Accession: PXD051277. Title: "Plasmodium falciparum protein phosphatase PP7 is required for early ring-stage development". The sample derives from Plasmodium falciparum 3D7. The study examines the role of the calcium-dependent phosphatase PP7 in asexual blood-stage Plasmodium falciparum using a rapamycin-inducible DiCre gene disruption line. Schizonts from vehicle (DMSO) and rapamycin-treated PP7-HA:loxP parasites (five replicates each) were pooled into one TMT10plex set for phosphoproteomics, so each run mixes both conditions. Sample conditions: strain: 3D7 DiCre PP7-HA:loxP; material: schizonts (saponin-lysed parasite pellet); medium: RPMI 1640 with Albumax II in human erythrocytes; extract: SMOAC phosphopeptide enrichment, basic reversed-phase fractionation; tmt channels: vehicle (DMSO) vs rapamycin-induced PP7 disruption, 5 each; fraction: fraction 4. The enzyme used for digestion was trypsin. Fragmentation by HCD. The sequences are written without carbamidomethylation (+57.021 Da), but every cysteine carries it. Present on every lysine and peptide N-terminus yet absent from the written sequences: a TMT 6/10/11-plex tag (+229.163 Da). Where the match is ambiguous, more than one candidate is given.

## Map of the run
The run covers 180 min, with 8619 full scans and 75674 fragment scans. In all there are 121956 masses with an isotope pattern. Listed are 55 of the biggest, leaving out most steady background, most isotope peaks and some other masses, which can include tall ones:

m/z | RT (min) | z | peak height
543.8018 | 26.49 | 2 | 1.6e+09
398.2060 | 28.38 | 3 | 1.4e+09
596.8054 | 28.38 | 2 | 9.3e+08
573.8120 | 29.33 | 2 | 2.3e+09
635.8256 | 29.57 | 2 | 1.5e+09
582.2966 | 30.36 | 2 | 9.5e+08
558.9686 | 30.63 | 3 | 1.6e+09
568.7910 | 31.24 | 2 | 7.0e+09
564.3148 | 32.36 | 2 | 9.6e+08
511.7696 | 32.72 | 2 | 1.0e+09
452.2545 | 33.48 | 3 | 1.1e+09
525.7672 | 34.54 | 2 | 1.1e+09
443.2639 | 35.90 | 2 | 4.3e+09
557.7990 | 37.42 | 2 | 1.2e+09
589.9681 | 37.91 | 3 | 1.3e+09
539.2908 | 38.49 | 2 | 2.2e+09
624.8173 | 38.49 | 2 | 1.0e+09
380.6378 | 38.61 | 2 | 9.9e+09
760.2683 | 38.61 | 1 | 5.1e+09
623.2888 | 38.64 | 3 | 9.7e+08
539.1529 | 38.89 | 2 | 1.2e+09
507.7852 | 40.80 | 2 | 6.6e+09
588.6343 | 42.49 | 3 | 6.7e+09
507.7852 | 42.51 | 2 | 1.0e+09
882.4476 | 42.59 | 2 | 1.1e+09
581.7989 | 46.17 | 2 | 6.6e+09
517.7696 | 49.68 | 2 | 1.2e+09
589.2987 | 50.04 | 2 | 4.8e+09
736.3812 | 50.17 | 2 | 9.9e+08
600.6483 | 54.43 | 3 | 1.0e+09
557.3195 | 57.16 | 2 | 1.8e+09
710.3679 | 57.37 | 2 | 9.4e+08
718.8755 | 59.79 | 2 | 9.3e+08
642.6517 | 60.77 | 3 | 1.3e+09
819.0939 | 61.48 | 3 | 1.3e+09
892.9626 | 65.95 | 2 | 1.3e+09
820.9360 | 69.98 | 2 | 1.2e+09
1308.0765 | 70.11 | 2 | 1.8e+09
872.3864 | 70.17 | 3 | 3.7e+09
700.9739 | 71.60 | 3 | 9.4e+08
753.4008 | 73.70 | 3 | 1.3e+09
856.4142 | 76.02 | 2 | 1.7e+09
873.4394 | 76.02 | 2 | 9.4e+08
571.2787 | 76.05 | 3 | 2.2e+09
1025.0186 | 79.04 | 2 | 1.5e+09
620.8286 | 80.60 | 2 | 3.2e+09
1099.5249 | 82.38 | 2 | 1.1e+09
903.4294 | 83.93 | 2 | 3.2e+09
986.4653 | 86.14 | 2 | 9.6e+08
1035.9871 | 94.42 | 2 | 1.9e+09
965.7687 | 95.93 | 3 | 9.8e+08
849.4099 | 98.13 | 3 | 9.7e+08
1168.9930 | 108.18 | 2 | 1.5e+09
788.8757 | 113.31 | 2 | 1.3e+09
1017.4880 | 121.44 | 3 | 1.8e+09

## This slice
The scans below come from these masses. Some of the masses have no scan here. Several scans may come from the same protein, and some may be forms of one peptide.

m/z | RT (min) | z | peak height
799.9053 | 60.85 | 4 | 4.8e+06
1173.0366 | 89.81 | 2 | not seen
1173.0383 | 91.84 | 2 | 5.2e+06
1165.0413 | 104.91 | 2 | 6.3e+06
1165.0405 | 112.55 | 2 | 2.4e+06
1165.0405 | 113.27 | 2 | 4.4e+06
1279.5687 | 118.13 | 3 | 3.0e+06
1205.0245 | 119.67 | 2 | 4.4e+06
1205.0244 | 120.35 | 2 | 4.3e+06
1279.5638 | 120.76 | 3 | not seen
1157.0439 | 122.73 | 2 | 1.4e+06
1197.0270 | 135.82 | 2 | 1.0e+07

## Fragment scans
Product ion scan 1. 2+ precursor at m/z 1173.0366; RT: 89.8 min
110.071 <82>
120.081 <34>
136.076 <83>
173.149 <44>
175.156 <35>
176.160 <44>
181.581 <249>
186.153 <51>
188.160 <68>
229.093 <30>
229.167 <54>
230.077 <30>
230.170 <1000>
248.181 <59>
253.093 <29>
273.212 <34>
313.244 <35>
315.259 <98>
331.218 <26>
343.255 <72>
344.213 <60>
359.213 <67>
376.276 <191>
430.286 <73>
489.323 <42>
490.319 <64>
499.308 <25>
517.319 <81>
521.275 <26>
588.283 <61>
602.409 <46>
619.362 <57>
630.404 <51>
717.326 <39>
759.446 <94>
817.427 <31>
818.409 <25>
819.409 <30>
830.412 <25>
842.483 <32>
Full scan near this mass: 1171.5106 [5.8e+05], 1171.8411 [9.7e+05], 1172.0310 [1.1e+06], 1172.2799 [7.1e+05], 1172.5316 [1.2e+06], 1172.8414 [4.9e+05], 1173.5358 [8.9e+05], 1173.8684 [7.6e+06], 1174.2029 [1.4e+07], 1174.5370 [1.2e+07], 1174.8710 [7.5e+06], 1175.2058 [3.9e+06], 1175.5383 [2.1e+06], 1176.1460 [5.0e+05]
Likeliest peptide: ISSIEM(ox)VS(ph)YEM(ox)DENK - weak; else ISSIEM(ox)VSY(ph)EM(ox)DENK - weak
The site of the modification is ambiguous.
Protein: glutamate--cysteine ligase (PF3D7_0918900, Q8I2W4)
Ions assigned for the leading candidate:
110.071 <82> "n/a"
120.081 <34> "n/a"
136.076 <83> "immonium Y"
173.149 <44> "n/a"
175.156 <35> "n/a"
176.160 <44> "n/a"
181.581 <249> "n/a"
186.153 <51> "n/a"
188.160 <68> "n/a"
229.093 <30> "n/a"
229.167 <54> "n/a"
230.077 <30> "n/a"
230.170 <1000> "intact tag"
248.181 <59> "n/a"
253.093 <29> "n/a"
273.212 <34> "n/a"
313.244 <35> "n/a"
315.259 <98> "a1"
331.218 <26> "n/a"
343.255 <72> "b1"
344.213 <60> "n/a"
359.213 <67> "n/a"
376.276 <191> "y1"
430.286 <73> "b2"
489.323 <42> "a3"
490.319 <64> "y2"
499.308 <25> "b3-H2O"
517.319 <81> "b3"
521.275 <26> "n/a"
588.283 <61> "n/a"
602.409 <46> "a4"
619.362 <57> "y3"
630.404 <51> "b4"
717.326 <39> "n/a"
759.446 <94> "b5"
817.427 <31> "y5-CH4SO"
818.409 <25> "n/a"
819.409 <30> "n/a"
830.412 <25> "n/a"
842.483 <32> "b6-CH4SO"

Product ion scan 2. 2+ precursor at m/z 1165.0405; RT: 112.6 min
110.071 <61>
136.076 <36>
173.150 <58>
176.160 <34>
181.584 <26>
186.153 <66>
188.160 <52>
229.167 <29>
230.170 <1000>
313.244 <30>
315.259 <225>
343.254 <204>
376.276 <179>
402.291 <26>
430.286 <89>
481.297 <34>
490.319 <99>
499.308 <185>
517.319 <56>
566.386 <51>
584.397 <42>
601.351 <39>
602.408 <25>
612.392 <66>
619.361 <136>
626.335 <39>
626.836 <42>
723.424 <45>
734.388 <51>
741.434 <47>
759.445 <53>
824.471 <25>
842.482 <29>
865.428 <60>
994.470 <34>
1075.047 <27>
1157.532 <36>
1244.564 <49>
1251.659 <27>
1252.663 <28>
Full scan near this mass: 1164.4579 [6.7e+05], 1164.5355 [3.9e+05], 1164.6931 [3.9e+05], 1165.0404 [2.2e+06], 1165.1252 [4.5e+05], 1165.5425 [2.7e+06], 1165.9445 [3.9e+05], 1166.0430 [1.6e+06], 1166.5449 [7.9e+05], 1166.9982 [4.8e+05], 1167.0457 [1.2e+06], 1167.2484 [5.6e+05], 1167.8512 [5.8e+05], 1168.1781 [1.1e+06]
Likeliest peptide: ISS(ph)IEM(ox)VSYEMDENK - moderate; else ISSIEM(ox)VS(ph)YEMDENK - very weak
The site of the modification is ambiguous.
Protein: glutamate--cysteine ligase (PF3D7_0918900, Q8I2W4)
Ions assigned for the leading candidate:
110.071 <61> "n/a"
136.076 <36> "immonium Y"
173.150 <58> "n/a"
176.160 <34> "n/a"
181.584 <26> "n/a"
186.153 <66> "n/a"
188.160 <52> "n/a"
229.167 <29> "n/a"
230.170 <1000> "intact tag"
313.244 <30> "n/a"
315.259 <225> "a1"
343.254 <204> "b1"
376.276 <179> "y1"
402.291 <26> "a2"
430.286 <89> "b2"
481.297 <34> "n/a"
490.319 <99> "y2"
499.308 <185> "b3-H3PO4"
517.319 <56> "n/a"
566.386 <51> "n/a"
584.397 <42> "n/a"
601.351 <39> "y3-H2O"
602.408 <25> "n/a"
612.392 <66> "b4-H3PO4"
619.361 <136> "y3"
626.335 <39> "n/a"
626.836 <42> "n/a"
723.424 <45> "n/a"
734.388 <51> "y4"
741.434 <47> "b5-H3PO4"
759.445 <53> "n/a"
824.471 <25> "n/a"
842.482 <29> "n/a"
865.428 <60> "y5"
994.470 <34> "y6"
1075.047 <27> "n/a"
1157.532 <36> "y7"
1244.564 <49> "y8"
1251.659 <27> "n/a"
1252.663 <28> "n/a"

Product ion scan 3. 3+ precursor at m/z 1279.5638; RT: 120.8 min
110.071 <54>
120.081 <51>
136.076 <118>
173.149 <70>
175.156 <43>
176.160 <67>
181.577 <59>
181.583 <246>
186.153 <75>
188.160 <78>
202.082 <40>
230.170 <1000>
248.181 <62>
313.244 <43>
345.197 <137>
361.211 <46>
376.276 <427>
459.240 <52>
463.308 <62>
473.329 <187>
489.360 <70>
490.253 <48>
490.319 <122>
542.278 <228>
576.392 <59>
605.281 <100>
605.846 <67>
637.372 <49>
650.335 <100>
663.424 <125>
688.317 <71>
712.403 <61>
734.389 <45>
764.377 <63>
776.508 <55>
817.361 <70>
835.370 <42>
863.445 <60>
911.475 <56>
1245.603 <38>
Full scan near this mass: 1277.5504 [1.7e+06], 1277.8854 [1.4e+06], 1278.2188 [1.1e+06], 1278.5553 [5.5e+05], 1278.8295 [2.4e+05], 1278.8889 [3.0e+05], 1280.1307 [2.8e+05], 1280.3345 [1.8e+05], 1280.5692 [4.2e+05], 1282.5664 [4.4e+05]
Likeliest peptide: DNT(ph)PRSCNDYNNVNDS(ph)SNTQDIFISSLK - very weak; else DNT(ph)PRSCNDY(ph)NNVNDSSNTQDIFISSLK - very weak; else DNT(ph)PRSCNDYNNVNDSS(ph)NTQDIFISSLK - very weak; else DNT(ph)PRSCNDYNNVNDSSNT(ph)QDIFISSLK - very weak
The site of the modification is ambiguous.
Protein: glutamate--cysteine ligase (PF3D7_0918900, Q8I2W4), if the peptide is right
Ions assigned for the leading candidate:
110.071 <54> "n/a"
120.081 <51> "immonium F"
136.076 <118> "immonium Y"
173.149 <70> "n/a"
175.156 <43> "n/a"
176.160 <67> "n/a"
181.577 <59> "n/a"
181.583 <246> "n/a"
186.153 <75> "n/a"
188.160 <78> "n/a"
202.082 <40> "n/a"
230.170 <1000> "intact tag"
248.181 <62> "n/a"
313.244 <43> "n/a"
345.197 <137> "b1"
361.211 <46> "n/a"
376.276 <427> "y1"
459.240 <52> "b2"
463.308 <62> "n/a"
473.329 <187> "n/a"
489.360 <70> "y2"
490.253 <48> "n/a"
490.319 <122> "n/a"
542.278 <228> "b3-H3PO4"
576.392 <59> "y3"
605.281 <100> "n/a"
605.846 <67> "n/a"
637.372 <49> "n/a"
650.335 <100> "n/a"
663.424 <125> "y4"
688.317 <71> "n/a"
712.403 <61> "n/a"
734.389 <45> "n/a"
764.377 <63> "n/a"
776.508 <55> "y5"
817.361 <70> "n/a"
835.370 <42> "n/a"
863.445 <60> "n/a"
911.475 <56> "n/a"
1245.603 <38> "n/a"

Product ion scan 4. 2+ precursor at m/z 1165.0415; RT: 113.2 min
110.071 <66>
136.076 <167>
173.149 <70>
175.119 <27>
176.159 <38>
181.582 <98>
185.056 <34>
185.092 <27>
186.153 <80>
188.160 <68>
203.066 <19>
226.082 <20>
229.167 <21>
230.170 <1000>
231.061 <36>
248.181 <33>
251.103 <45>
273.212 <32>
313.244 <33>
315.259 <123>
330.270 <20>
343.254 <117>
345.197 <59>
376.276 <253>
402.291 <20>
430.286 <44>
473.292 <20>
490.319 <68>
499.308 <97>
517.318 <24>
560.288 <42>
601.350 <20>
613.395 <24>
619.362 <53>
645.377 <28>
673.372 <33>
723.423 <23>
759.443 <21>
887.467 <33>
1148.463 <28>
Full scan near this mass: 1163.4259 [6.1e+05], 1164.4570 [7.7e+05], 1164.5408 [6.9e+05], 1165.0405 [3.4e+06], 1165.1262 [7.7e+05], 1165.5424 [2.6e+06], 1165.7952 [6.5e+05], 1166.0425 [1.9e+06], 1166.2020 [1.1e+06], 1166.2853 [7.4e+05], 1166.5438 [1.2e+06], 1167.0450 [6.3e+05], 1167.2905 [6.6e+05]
Likeliest peptide: ISSIEM(ox)VS(ph)YEMDENK - weak; else ISSIEM(ox)VSY(ph)EMDENK - very weak; else ISSIEMVS(ph)YEM(ox)DENK - very weak
The site of the modification is ambiguous.
Protein: glutamate--cysteine ligase (PF3D7_0918900, Q8I2W4)
Ions assigned for the leading candidate:
110.071 <66> "n/a"
136.076 <167> "immonium Y"
173.149 <70> "n/a"
175.119 <27> "n/a"
176.159 <38> "n/a"
181.582 <98> "n/a"
185.056 <34> "n/a"
185.092 <27> "n/a"
186.153 <80> "n/a"
188.160 <68> "n/a"
203.066 <19> "n/a"
226.082 <20> "n/a"
229.167 <21> "n/a"
230.170 <1000> "intact tag"
231.061 <36> "n/a"
248.181 <33> "n/a"
251.103 <45> "n/a"
273.212 <32> "n/a"
313.244 <33> "n/a"
315.259 <123> "a1"
330.270 <20> "n/a"
343.254 <117> "b1"
345.197 <59> "n/a"
376.276 <253> "y1"
402.291 <20> "a2"
430.286 <44> "b2"
473.292 <20> "y2-NH3"
490.319 <68> "y2"
499.308 <97> "b3-H2O"
517.318 <24> "b3"
560.288 <42> "n/a"
601.350 <20> "y3-H2O"
613.395 <24> "n/a"
619.362 <53> "y3"
645.377 <28> "n/a"
673.372 <33> "n/a"
723.423 <23> "n/a"
759.443 <21> "b5"
887.467 <33> "n/a"
1148.463 <28> "n/a"

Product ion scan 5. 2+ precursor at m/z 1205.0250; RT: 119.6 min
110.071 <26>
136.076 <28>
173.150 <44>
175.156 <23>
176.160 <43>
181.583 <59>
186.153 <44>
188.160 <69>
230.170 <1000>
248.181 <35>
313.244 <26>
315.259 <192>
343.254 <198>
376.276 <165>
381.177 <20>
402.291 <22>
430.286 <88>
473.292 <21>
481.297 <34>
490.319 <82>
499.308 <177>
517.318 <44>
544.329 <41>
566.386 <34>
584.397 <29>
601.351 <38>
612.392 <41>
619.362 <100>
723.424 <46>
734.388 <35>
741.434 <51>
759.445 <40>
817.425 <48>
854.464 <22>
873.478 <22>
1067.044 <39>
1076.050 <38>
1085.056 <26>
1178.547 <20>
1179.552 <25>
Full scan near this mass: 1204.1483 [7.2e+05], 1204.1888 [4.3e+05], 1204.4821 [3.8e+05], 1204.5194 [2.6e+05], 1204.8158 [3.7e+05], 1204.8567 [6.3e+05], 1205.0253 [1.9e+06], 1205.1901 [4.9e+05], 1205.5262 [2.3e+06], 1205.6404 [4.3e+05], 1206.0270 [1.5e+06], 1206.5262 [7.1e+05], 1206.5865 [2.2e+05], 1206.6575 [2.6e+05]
Likeliest peptide: ISSIEM(ox)VS(ph)Y(ph)EMDENK - weak; else ISSIEMVS(ph)Y(ph)EM(ox)DENK - very weak
The site of the modification is ambiguous.
Protein: glutamate--cysteine ligase (PF3D7_0918900, Q8I2W4)
Ions assigned for the leading candidate:
110.071 <26> "n/a"
136.076 <28> "immonium Y"
173.150 <44> "n/a"
175.156 <23> "n/a"
176.160 <43> "n/a"
181.583 <59> "n/a"
186.153 <44> "n/a"
188.160 <69> "n/a"
230.170 <1000> "intact tag"
248.181 <35> "n/a"
313.244 <26> "n/a"
315.259 <192> "a1"
343.254 <198> "b1"
376.276 <165> "y1"
381.177 <20> "n/a"
402.291 <22> "a2"
430.286 <88> "b2"
473.292 <21> "y2-NH3"
481.297 <34> "n/a"
490.319 <82> "y2"
499.308 <177> "b3-H2O"
517.318 <44> "b3"
544.329 <41> "n/a"
566.386 <34> "n/a"
584.397 <29> "n/a"
601.351 <38> "y3-H2O"
612.392 <41> "b4-H2O"
619.362 <100> "y3"
723.424 <46> "n/a"
734.388 <35> "y4"
741.434 <51> "b5-H2O"
759.445 <40> "b5"
817.425 <48> "n/a"
854.464 <22> "n/a"
873.478 <22> "n/a"
1067.044 <39> "n/a"
1076.050 <38> "n/a"
1085.056 <26> "n/a"
1178.547 <20> "n/a"
1179.552 <25> "n/a"

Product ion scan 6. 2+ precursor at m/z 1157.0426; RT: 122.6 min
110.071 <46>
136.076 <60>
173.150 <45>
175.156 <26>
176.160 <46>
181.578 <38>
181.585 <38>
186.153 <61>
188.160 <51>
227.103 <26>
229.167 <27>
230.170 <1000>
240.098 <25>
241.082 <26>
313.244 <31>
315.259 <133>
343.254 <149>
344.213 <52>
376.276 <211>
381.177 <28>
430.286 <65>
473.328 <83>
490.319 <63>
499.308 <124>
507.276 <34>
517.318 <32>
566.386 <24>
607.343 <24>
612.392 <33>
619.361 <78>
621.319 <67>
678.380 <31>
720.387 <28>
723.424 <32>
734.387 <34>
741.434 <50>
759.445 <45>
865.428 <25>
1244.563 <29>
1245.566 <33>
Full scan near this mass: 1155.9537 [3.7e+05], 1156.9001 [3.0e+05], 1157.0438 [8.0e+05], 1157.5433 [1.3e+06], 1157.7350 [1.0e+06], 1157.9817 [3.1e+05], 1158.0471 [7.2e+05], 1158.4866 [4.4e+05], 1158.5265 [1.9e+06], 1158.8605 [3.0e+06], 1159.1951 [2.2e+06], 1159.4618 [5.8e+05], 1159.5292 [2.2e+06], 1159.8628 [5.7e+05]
Likeliest peptide: ISSIEMVS(ph)YEMDENK - weak; else ISS(ph)IEMVSYEMDENK - very weak; else ISSIEMVSY(ph)EMDENK - very weak
The site of the modification is ambiguous.
Protein: glutamate--cysteine ligase (PF3D7_0918900, Q8I2W4)
Ions assigned for the leading candidate:
110.071 <46> "n/a"
136.076 <60> "immonium Y"
173.150 <45> "n/a"
175.156 <26> "n/a"
176.160 <46> "n/a"
181.578 <38> "n/a"
181.585 <38> "n/a"
186.153 <61> "n/a"
188.160 <51> "n/a"
227.103 <26> "n/a"
229.167 <27> "n/a"
230.170 <1000> "intact tag"
240.098 <25> "n/a"
241.082 <26> "n/a"
313.244 <31> "n/a"
315.259 <133> "a1"
343.254 <149> "b1"
344.213 <52> "n/a"
376.276 <211> "y1"
381.177 <28> "n/a"
430.286 <65> "b2"
473.328 <83> "n/a"
490.319 <63> "y2"
499.308 <124> "b3-H2O"
507.276 <34> "n/a"
517.318 <32> "b3"
566.386 <24> "n/a"
607.343 <24> "n/a"
612.392 <33> "b4-H2O"
619.361 <78> "y3"
621.319 <67> "n/a"
678.380 <31> "n/a"
720.387 <28> "n/a"
723.424 <32> "n/a"
734.387 <34> "y4"
741.434 <50> "b5-H2O"
759.445 <45> "b5"
865.428 <25> "y5"
1244.563 <29> "n/a"
1245.566 <33> "n/a"

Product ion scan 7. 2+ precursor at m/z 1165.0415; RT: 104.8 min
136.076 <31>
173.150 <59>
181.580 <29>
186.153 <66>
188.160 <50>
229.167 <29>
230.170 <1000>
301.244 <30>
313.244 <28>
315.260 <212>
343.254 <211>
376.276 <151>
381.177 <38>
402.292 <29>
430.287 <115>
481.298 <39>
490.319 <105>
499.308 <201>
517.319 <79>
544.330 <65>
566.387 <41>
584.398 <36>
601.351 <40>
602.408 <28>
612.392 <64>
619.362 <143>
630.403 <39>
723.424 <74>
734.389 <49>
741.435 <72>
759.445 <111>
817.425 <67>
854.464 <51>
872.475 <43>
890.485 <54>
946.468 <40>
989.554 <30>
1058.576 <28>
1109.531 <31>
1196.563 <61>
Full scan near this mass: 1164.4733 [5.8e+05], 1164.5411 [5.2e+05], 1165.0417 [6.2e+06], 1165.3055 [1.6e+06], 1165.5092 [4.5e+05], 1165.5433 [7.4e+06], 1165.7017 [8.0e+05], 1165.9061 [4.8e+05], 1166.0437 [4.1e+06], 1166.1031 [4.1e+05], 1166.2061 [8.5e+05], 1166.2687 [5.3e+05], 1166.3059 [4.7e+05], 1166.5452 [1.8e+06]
Likeliest peptide: ISSIEMVS(ph)YEM(ox)DENK - moderate; else ISSIEMVSY(ph)EM(ox)DENK - very weak
The site of the modification is ambiguous.
Protein: glutamate--cysteine ligase (PF3D7_0918900, Q8I2W4)
Ions assigned for the leading candidate:
136.076 <31> "immonium Y"
173.150 <59> "n/a"
181.580 <29> "n/a"
186.153 <66> "n/a"
188.160 <50> "n/a"
229.167 <29> "n/a"
230.170 <1000> "intact tag"
301.244 <30> "n/a"
313.244 <28> "n/a"
315.260 <212> "a1"
343.254 <211> "b1"
376.276 <151> "y1"
381.177 <38> "n/a"
402.292 <29> "a2"
430.287 <115> "b2"
481.298 <39> "n/a"
490.319 <105> "y2"
499.308 <201> "b3-H2O"
517.319 <79> "b3"
544.330 <65> "n/a"
566.387 <41> "n/a"
584.398 <36> "n/a"
601.351 <40> "y3-H2O"
602.408 <28> "a4"
612.392 <64> "b4-H2O"
619.362 <143> "y3"
630.403 <39> "b4"
723.424 <74> "n/a"
734.389 <49> "y4"
741.435 <72> "b5-H2O"
759.445 <111> "b5"
817.425 <67> "y5-CH4SO"
854.464 <51> "n/a"
872.475 <43> "b6-H2O"
890.485 <54> "b6"
946.468 <40> "y6-CH4SO"
989.554 <30> "b7"
1058.576 <28> "b8-H3PO4"
1109.531 <31> "y7-CH4SO"
1196.563 <61> "n/a"

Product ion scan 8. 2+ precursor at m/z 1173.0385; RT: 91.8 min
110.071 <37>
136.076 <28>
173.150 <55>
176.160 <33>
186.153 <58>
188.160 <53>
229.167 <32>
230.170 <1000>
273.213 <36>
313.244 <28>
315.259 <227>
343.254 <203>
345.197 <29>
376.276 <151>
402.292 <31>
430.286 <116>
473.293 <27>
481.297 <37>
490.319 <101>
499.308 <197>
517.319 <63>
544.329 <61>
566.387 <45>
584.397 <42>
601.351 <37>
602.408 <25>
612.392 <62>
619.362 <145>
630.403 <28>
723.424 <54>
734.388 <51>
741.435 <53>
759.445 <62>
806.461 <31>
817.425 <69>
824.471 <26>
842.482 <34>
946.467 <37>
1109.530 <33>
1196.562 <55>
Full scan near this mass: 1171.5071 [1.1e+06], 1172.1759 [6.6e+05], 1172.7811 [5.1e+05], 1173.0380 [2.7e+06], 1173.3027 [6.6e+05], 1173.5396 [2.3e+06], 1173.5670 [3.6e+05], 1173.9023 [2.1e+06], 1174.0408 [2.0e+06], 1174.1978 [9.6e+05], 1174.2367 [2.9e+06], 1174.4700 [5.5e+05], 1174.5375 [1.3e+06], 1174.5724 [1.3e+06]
Likeliest peptide: ISSIEM(ox)VS(ph)YEM(ox)DENK - moderate; else ISSIEM(ox)VSY(ph)EM(ox)DENK - very weak
The site of the modification is ambiguous.
Protein: glutamate--cysteine ligase (PF3D7_0918900, Q8I2W4)
Ions assigned for the leading candidate:
110.071 <37> "n/a"
136.076 <28> "immonium Y"
173.150 <55> "n/a"
176.160 <33> "n/a"
186.153 <58> "n/a"
188.160 <53> "n/a"
229.167 <32> "n/a"
230.170 <1000> "intact tag"
273.213 <36> "n/a"
313.244 <28> "n/a"
315.259 <227> "a1"
343.254 <203> "b1"
345.197 <29> "n/a"
376.276 <151> "y1"
402.292 <31> "a2"
430.286 <116> "b2"
473.293 <27> "y2-NH3"
481.297 <37> "n/a"
490.319 <101> "y2"
499.308 <197> "b3-H2O"
517.319 <63> "b3"
544.329 <61> "n/a"
566.387 <45> "n/a"
584.397 <42> "n/a"
601.351 <37> "y3-H2O"
602.408 <25> "a4"
612.392 <62> "b4-H2O"
619.362 <145> "y3"
630.403 <28> "b4"
723.424 <54> "n/a"
734.388 <51> "y4"
741.435 <53> "b5-H2O"
759.445 <62> "b5"
806.461 <31> "n/a"
817.425 <69> "y5-CH4SO"
824.471 <26> "n/a"
842.482 <34> "b6-CH4SO"
946.467 <37> "y6-CH4SO"
1109.530 <33> "y7-CH4SO"
1196.562 <55> "n/a"

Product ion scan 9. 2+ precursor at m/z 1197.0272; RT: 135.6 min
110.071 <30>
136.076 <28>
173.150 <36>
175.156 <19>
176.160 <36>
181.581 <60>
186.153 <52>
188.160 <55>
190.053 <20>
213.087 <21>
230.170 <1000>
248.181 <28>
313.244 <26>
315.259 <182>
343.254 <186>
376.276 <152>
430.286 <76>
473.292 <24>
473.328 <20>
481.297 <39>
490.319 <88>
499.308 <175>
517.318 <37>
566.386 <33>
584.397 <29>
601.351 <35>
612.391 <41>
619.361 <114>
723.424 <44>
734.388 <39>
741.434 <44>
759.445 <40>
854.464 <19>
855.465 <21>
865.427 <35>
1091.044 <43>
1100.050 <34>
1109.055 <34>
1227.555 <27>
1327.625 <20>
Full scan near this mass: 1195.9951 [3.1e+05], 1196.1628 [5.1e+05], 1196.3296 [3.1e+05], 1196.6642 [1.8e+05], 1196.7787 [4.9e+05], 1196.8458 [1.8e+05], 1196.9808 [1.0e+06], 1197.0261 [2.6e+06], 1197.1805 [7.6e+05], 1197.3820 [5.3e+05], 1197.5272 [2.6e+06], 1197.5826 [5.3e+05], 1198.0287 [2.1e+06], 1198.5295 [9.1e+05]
Likeliest peptide: ISSIEMVS(ph)Y(ph)EMDENK - moderate; else ISS(ph)IEMVS(ph)YEMDENK - very weak; else ISS(ph)IEMVSY(ph)EMDENK - very weak
The site of the modification is ambiguous.
Protein: glutamate--cysteine ligase (PF3D7_0918900, Q8I2W4)
Ions assigned for the leading candidate:
110.071 <30> "n/a"
136.076 <28> "immonium Y"
173.150 <36> "n/a"
175.156 <19> "n/a"
176.160 <36> "n/a"
181.581 <60> "n/a"
186.153 <52> "n/a"
188.160 <55> "n/a"
190.053 <20> "n/a"
213.087 <21> "n/a"
230.170 <1000> "intact tag"
248.181 <28> "n/a"
313.244 <26> "n/a"
315.259 <182> "a1"
343.254 <186> "b1"
376.276 <152> "y1"
430.286 <76> "b2"
473.292 <24> "y2-NH3"
473.328 <20> "n/a"
481.297 <39> "n/a"
490.319 <88> "y2"
499.308 <175> "b3-H2O"
517.318 <37> "b3"
566.386 <33> "n/a"
584.397 <29> "n/a"
601.351 <35> "y3-H2O"
612.391 <41> "b4-H2O"
619.361 <114> "y3"
723.424 <44> "n/a"
734.388 <39> "y4"
741.434 <44> "b5-H2O"
759.445 <40> "b5"
854.464 <19> "n/a"
855.465 <21> "n/a"
865.427 <35> "y5"
1091.044 <43> "n/a"
1100.050 <34> "n/a"
1109.055 <34> "n/a"
1227.555 <27> "n/a"
1327.625 <20> "n/a"

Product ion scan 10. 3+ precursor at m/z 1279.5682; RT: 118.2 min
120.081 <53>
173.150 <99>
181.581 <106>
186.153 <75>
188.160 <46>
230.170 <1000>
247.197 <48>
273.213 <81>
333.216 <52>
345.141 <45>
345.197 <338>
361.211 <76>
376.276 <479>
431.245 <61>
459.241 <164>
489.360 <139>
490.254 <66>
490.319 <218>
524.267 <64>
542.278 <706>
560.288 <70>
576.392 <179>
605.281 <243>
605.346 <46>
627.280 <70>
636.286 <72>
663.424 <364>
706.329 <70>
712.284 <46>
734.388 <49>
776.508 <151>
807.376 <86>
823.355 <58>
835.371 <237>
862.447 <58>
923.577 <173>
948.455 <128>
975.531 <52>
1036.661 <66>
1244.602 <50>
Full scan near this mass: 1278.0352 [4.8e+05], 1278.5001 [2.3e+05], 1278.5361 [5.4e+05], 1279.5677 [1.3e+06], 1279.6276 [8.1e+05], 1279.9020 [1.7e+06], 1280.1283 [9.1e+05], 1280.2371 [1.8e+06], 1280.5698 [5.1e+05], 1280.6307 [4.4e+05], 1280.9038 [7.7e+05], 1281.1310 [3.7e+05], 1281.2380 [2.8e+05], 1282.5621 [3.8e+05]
Likeliest peptide: DNT(ph)PRSCNDYNNVNDS(ph)SNTQDIFISSLK - very weak; else DNT(ph)PRSCNDYNNVNDSS(ph)NTQDIFISSLK - very weak; else DNT(ph)PRSCNDYNNVNDSSNT(ph)QDIFISSLK - very weak; else DNT(ph)PRSCNDY(ph)NNVNDSSNTQDIFISSLK - very weak
The site of the modification is ambiguous.
Protein: glutamate--cysteine ligase (PF3D7_0918900, Q8I2W4), if the peptide is right
Ions assigned for the leading candidate:
120.081 <53> "immonium F"
173.150 <99> "n/a"
181.581 <106> "n/a"
186.153 <75> "n/a"
188.160 <46> "n/a"
230.170 <1000> "intact tag"
247.197 <48> "n/a"
273.213 <81> "n/a"
333.216 <52> "n/a"
345.141 <45> "internal-TQD"
345.197 <338> "b1"
361.211 <76> "n/a"
376.276 <479> "y1"
431.245 <61> "a2"
459.241 <164> "b2"
489.360 <139> "y2"
490.254 <66> "n/a"
490.319 <218> "n/a"
524.267 <64> "n/a"
542.278 <706> "b3-H3PO4"
560.288 <70> "n/a"
576.392 <179> "y3"
605.281 <243> "n/a"
605.346 <46> "n/a"
627.280 <70> "n/a"
636.286 <72> "b9-H3PO4++"
663.424 <364> "y4"
706.329 <70> "n/a"
712.284 <46> "n/a"
734.388 <49> "n/a"
776.508 <151> "y5"
807.376 <86> "n/a"
823.355 <58> "n/a"
835.371 <237> "n/a"
862.447 <58> "n/a"
923.577 <173> "y6"
948.455 <128> "n/a"
975.531 <52> "n/a"
1036.661 <66> "y7"
1244.602 <50> "n/a"

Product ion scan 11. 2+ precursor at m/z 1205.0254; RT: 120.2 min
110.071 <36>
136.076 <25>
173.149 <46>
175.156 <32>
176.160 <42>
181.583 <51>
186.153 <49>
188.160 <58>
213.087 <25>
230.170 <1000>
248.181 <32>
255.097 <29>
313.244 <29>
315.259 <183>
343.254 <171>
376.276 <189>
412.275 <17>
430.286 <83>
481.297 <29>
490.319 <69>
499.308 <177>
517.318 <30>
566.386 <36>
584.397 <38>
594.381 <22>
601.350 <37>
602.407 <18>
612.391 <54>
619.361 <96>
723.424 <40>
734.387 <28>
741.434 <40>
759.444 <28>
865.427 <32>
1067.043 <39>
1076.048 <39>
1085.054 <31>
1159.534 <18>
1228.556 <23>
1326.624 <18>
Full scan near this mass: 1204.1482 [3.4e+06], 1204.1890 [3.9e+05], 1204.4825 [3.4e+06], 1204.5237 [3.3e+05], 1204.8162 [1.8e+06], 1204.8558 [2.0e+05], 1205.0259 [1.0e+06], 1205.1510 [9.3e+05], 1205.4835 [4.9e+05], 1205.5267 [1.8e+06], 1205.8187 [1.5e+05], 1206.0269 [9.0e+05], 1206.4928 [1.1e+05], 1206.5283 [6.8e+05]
Likeliest peptide: ISSIEM(ox)VS(ph)Y(ph)EMDENK - weak; else ISS(ph)IEM(ox)VS(ph)YEMDENK - very weak; else ISS(ph)IEM(ox)VSY(ph)EMDENK - very weak
The site of the modification is ambiguous.
Protein: glutamate--cysteine ligase (PF3D7_0918900, Q8I2W4)
Ions assigned for the leading candidate:
110.071 <36> "n/a"
136.076 <25> "immonium Y"
173.149 <46> "n/a"
175.156 <32> "n/a"
176.160 <42> "n/a"
181.583 <51> "n/a"
186.153 <49> "n/a"
188.160 <58> "n/a"
213.087 <25> "n/a"
230.170 <1000> "intact tag"
248.181 <32> "n/a"
255.097 <29> "n/a"
313.244 <29> "n/a"
315.259 <183> "a1"
343.254 <171> "b1"
376.276 <189> "y1"
412.275 <17> "b2-H2O"
430.286 <83> "b2"
481.297 <29> "n/a"
490.319 <69> "y2"
499.308 <177> "b3-H2O"
517.318 <30> "b3"
566.386 <36> "n/a"
584.397 <38> "n/a"
594.381 <22> "n/a"
601.350 <37> "y3-H2O"
602.407 <18> "n/a"
612.391 <54> "b4-H2O"
619.361 <96> "y3"
723.424 <40> "n/a"
734.387 <28> "y4"
741.434 <40> "b5-H2O"
759.444 <28> "b5"
865.427 <32> "y5"
1067.043 <39> "n/a"
1076.048 <39> "n/a"
1085.054 <31> "n/a"
1159.534 <18> "n/a"
1228.556 <23> "n/a"
1326.624 <18> "n/a"

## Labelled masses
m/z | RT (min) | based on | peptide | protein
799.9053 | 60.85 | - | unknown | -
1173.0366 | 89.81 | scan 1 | ISSIEM(ox)VS(ph)YEM(ox)DENK (site uncertain) | glutamate--cysteine ligase (Q8I2W4)
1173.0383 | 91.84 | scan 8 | ISSIEM(ox)VS(ph)YEM(ox)DENK (site uncertain) | glutamate--cysteine ligase (Q8I2W4)
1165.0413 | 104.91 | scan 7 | ISSIEMVS(ph)YEM(ox)DENK (site uncertain) | glutamate--cysteine ligase (Q8I2W4)
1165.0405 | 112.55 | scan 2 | ISS(ph)IEM(ox)VSYEMDENK (site uncertain) | glutamate--cysteine ligase (Q8I2W4)
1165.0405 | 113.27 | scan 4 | ISSIEM(ox)VS(ph)YEMDENK (site uncertain) | glutamate--cysteine ligase (Q8I2W4)
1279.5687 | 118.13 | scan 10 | DNT(ph)PRSCNDYNNVNDS(ph)SNTQDIFISSLK (only a guess) | glutamate--cysteine ligase (Q8I2W4), if the peptide is right
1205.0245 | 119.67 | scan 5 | ISSIEM(ox)VS(ph)Y(ph)EMDENK (site uncertain) | glutamate--cysteine ligase (Q8I2W4)
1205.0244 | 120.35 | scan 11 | ISSIEM(ox)VS(ph)Y(ph)EMDENK (site uncertain) | glutamate--cysteine ligase (Q8I2W4)
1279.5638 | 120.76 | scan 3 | DNT(ph)PRSCNDYNNVNDS(ph)SNTQDIFISSLK (only a guess) | glutamate--cysteine ligase (Q8I2W4), if the peptide is right
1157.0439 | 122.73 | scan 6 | ISSIEMVS(ph)YEMDENK (site uncertain) | glutamate--cysteine ligase (Q8I2W4)
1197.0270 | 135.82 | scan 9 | ISSIEMVS(ph)Y(ph)EMDENK (site uncertain) | glutamate--cysteine ligase (Q8I2W4)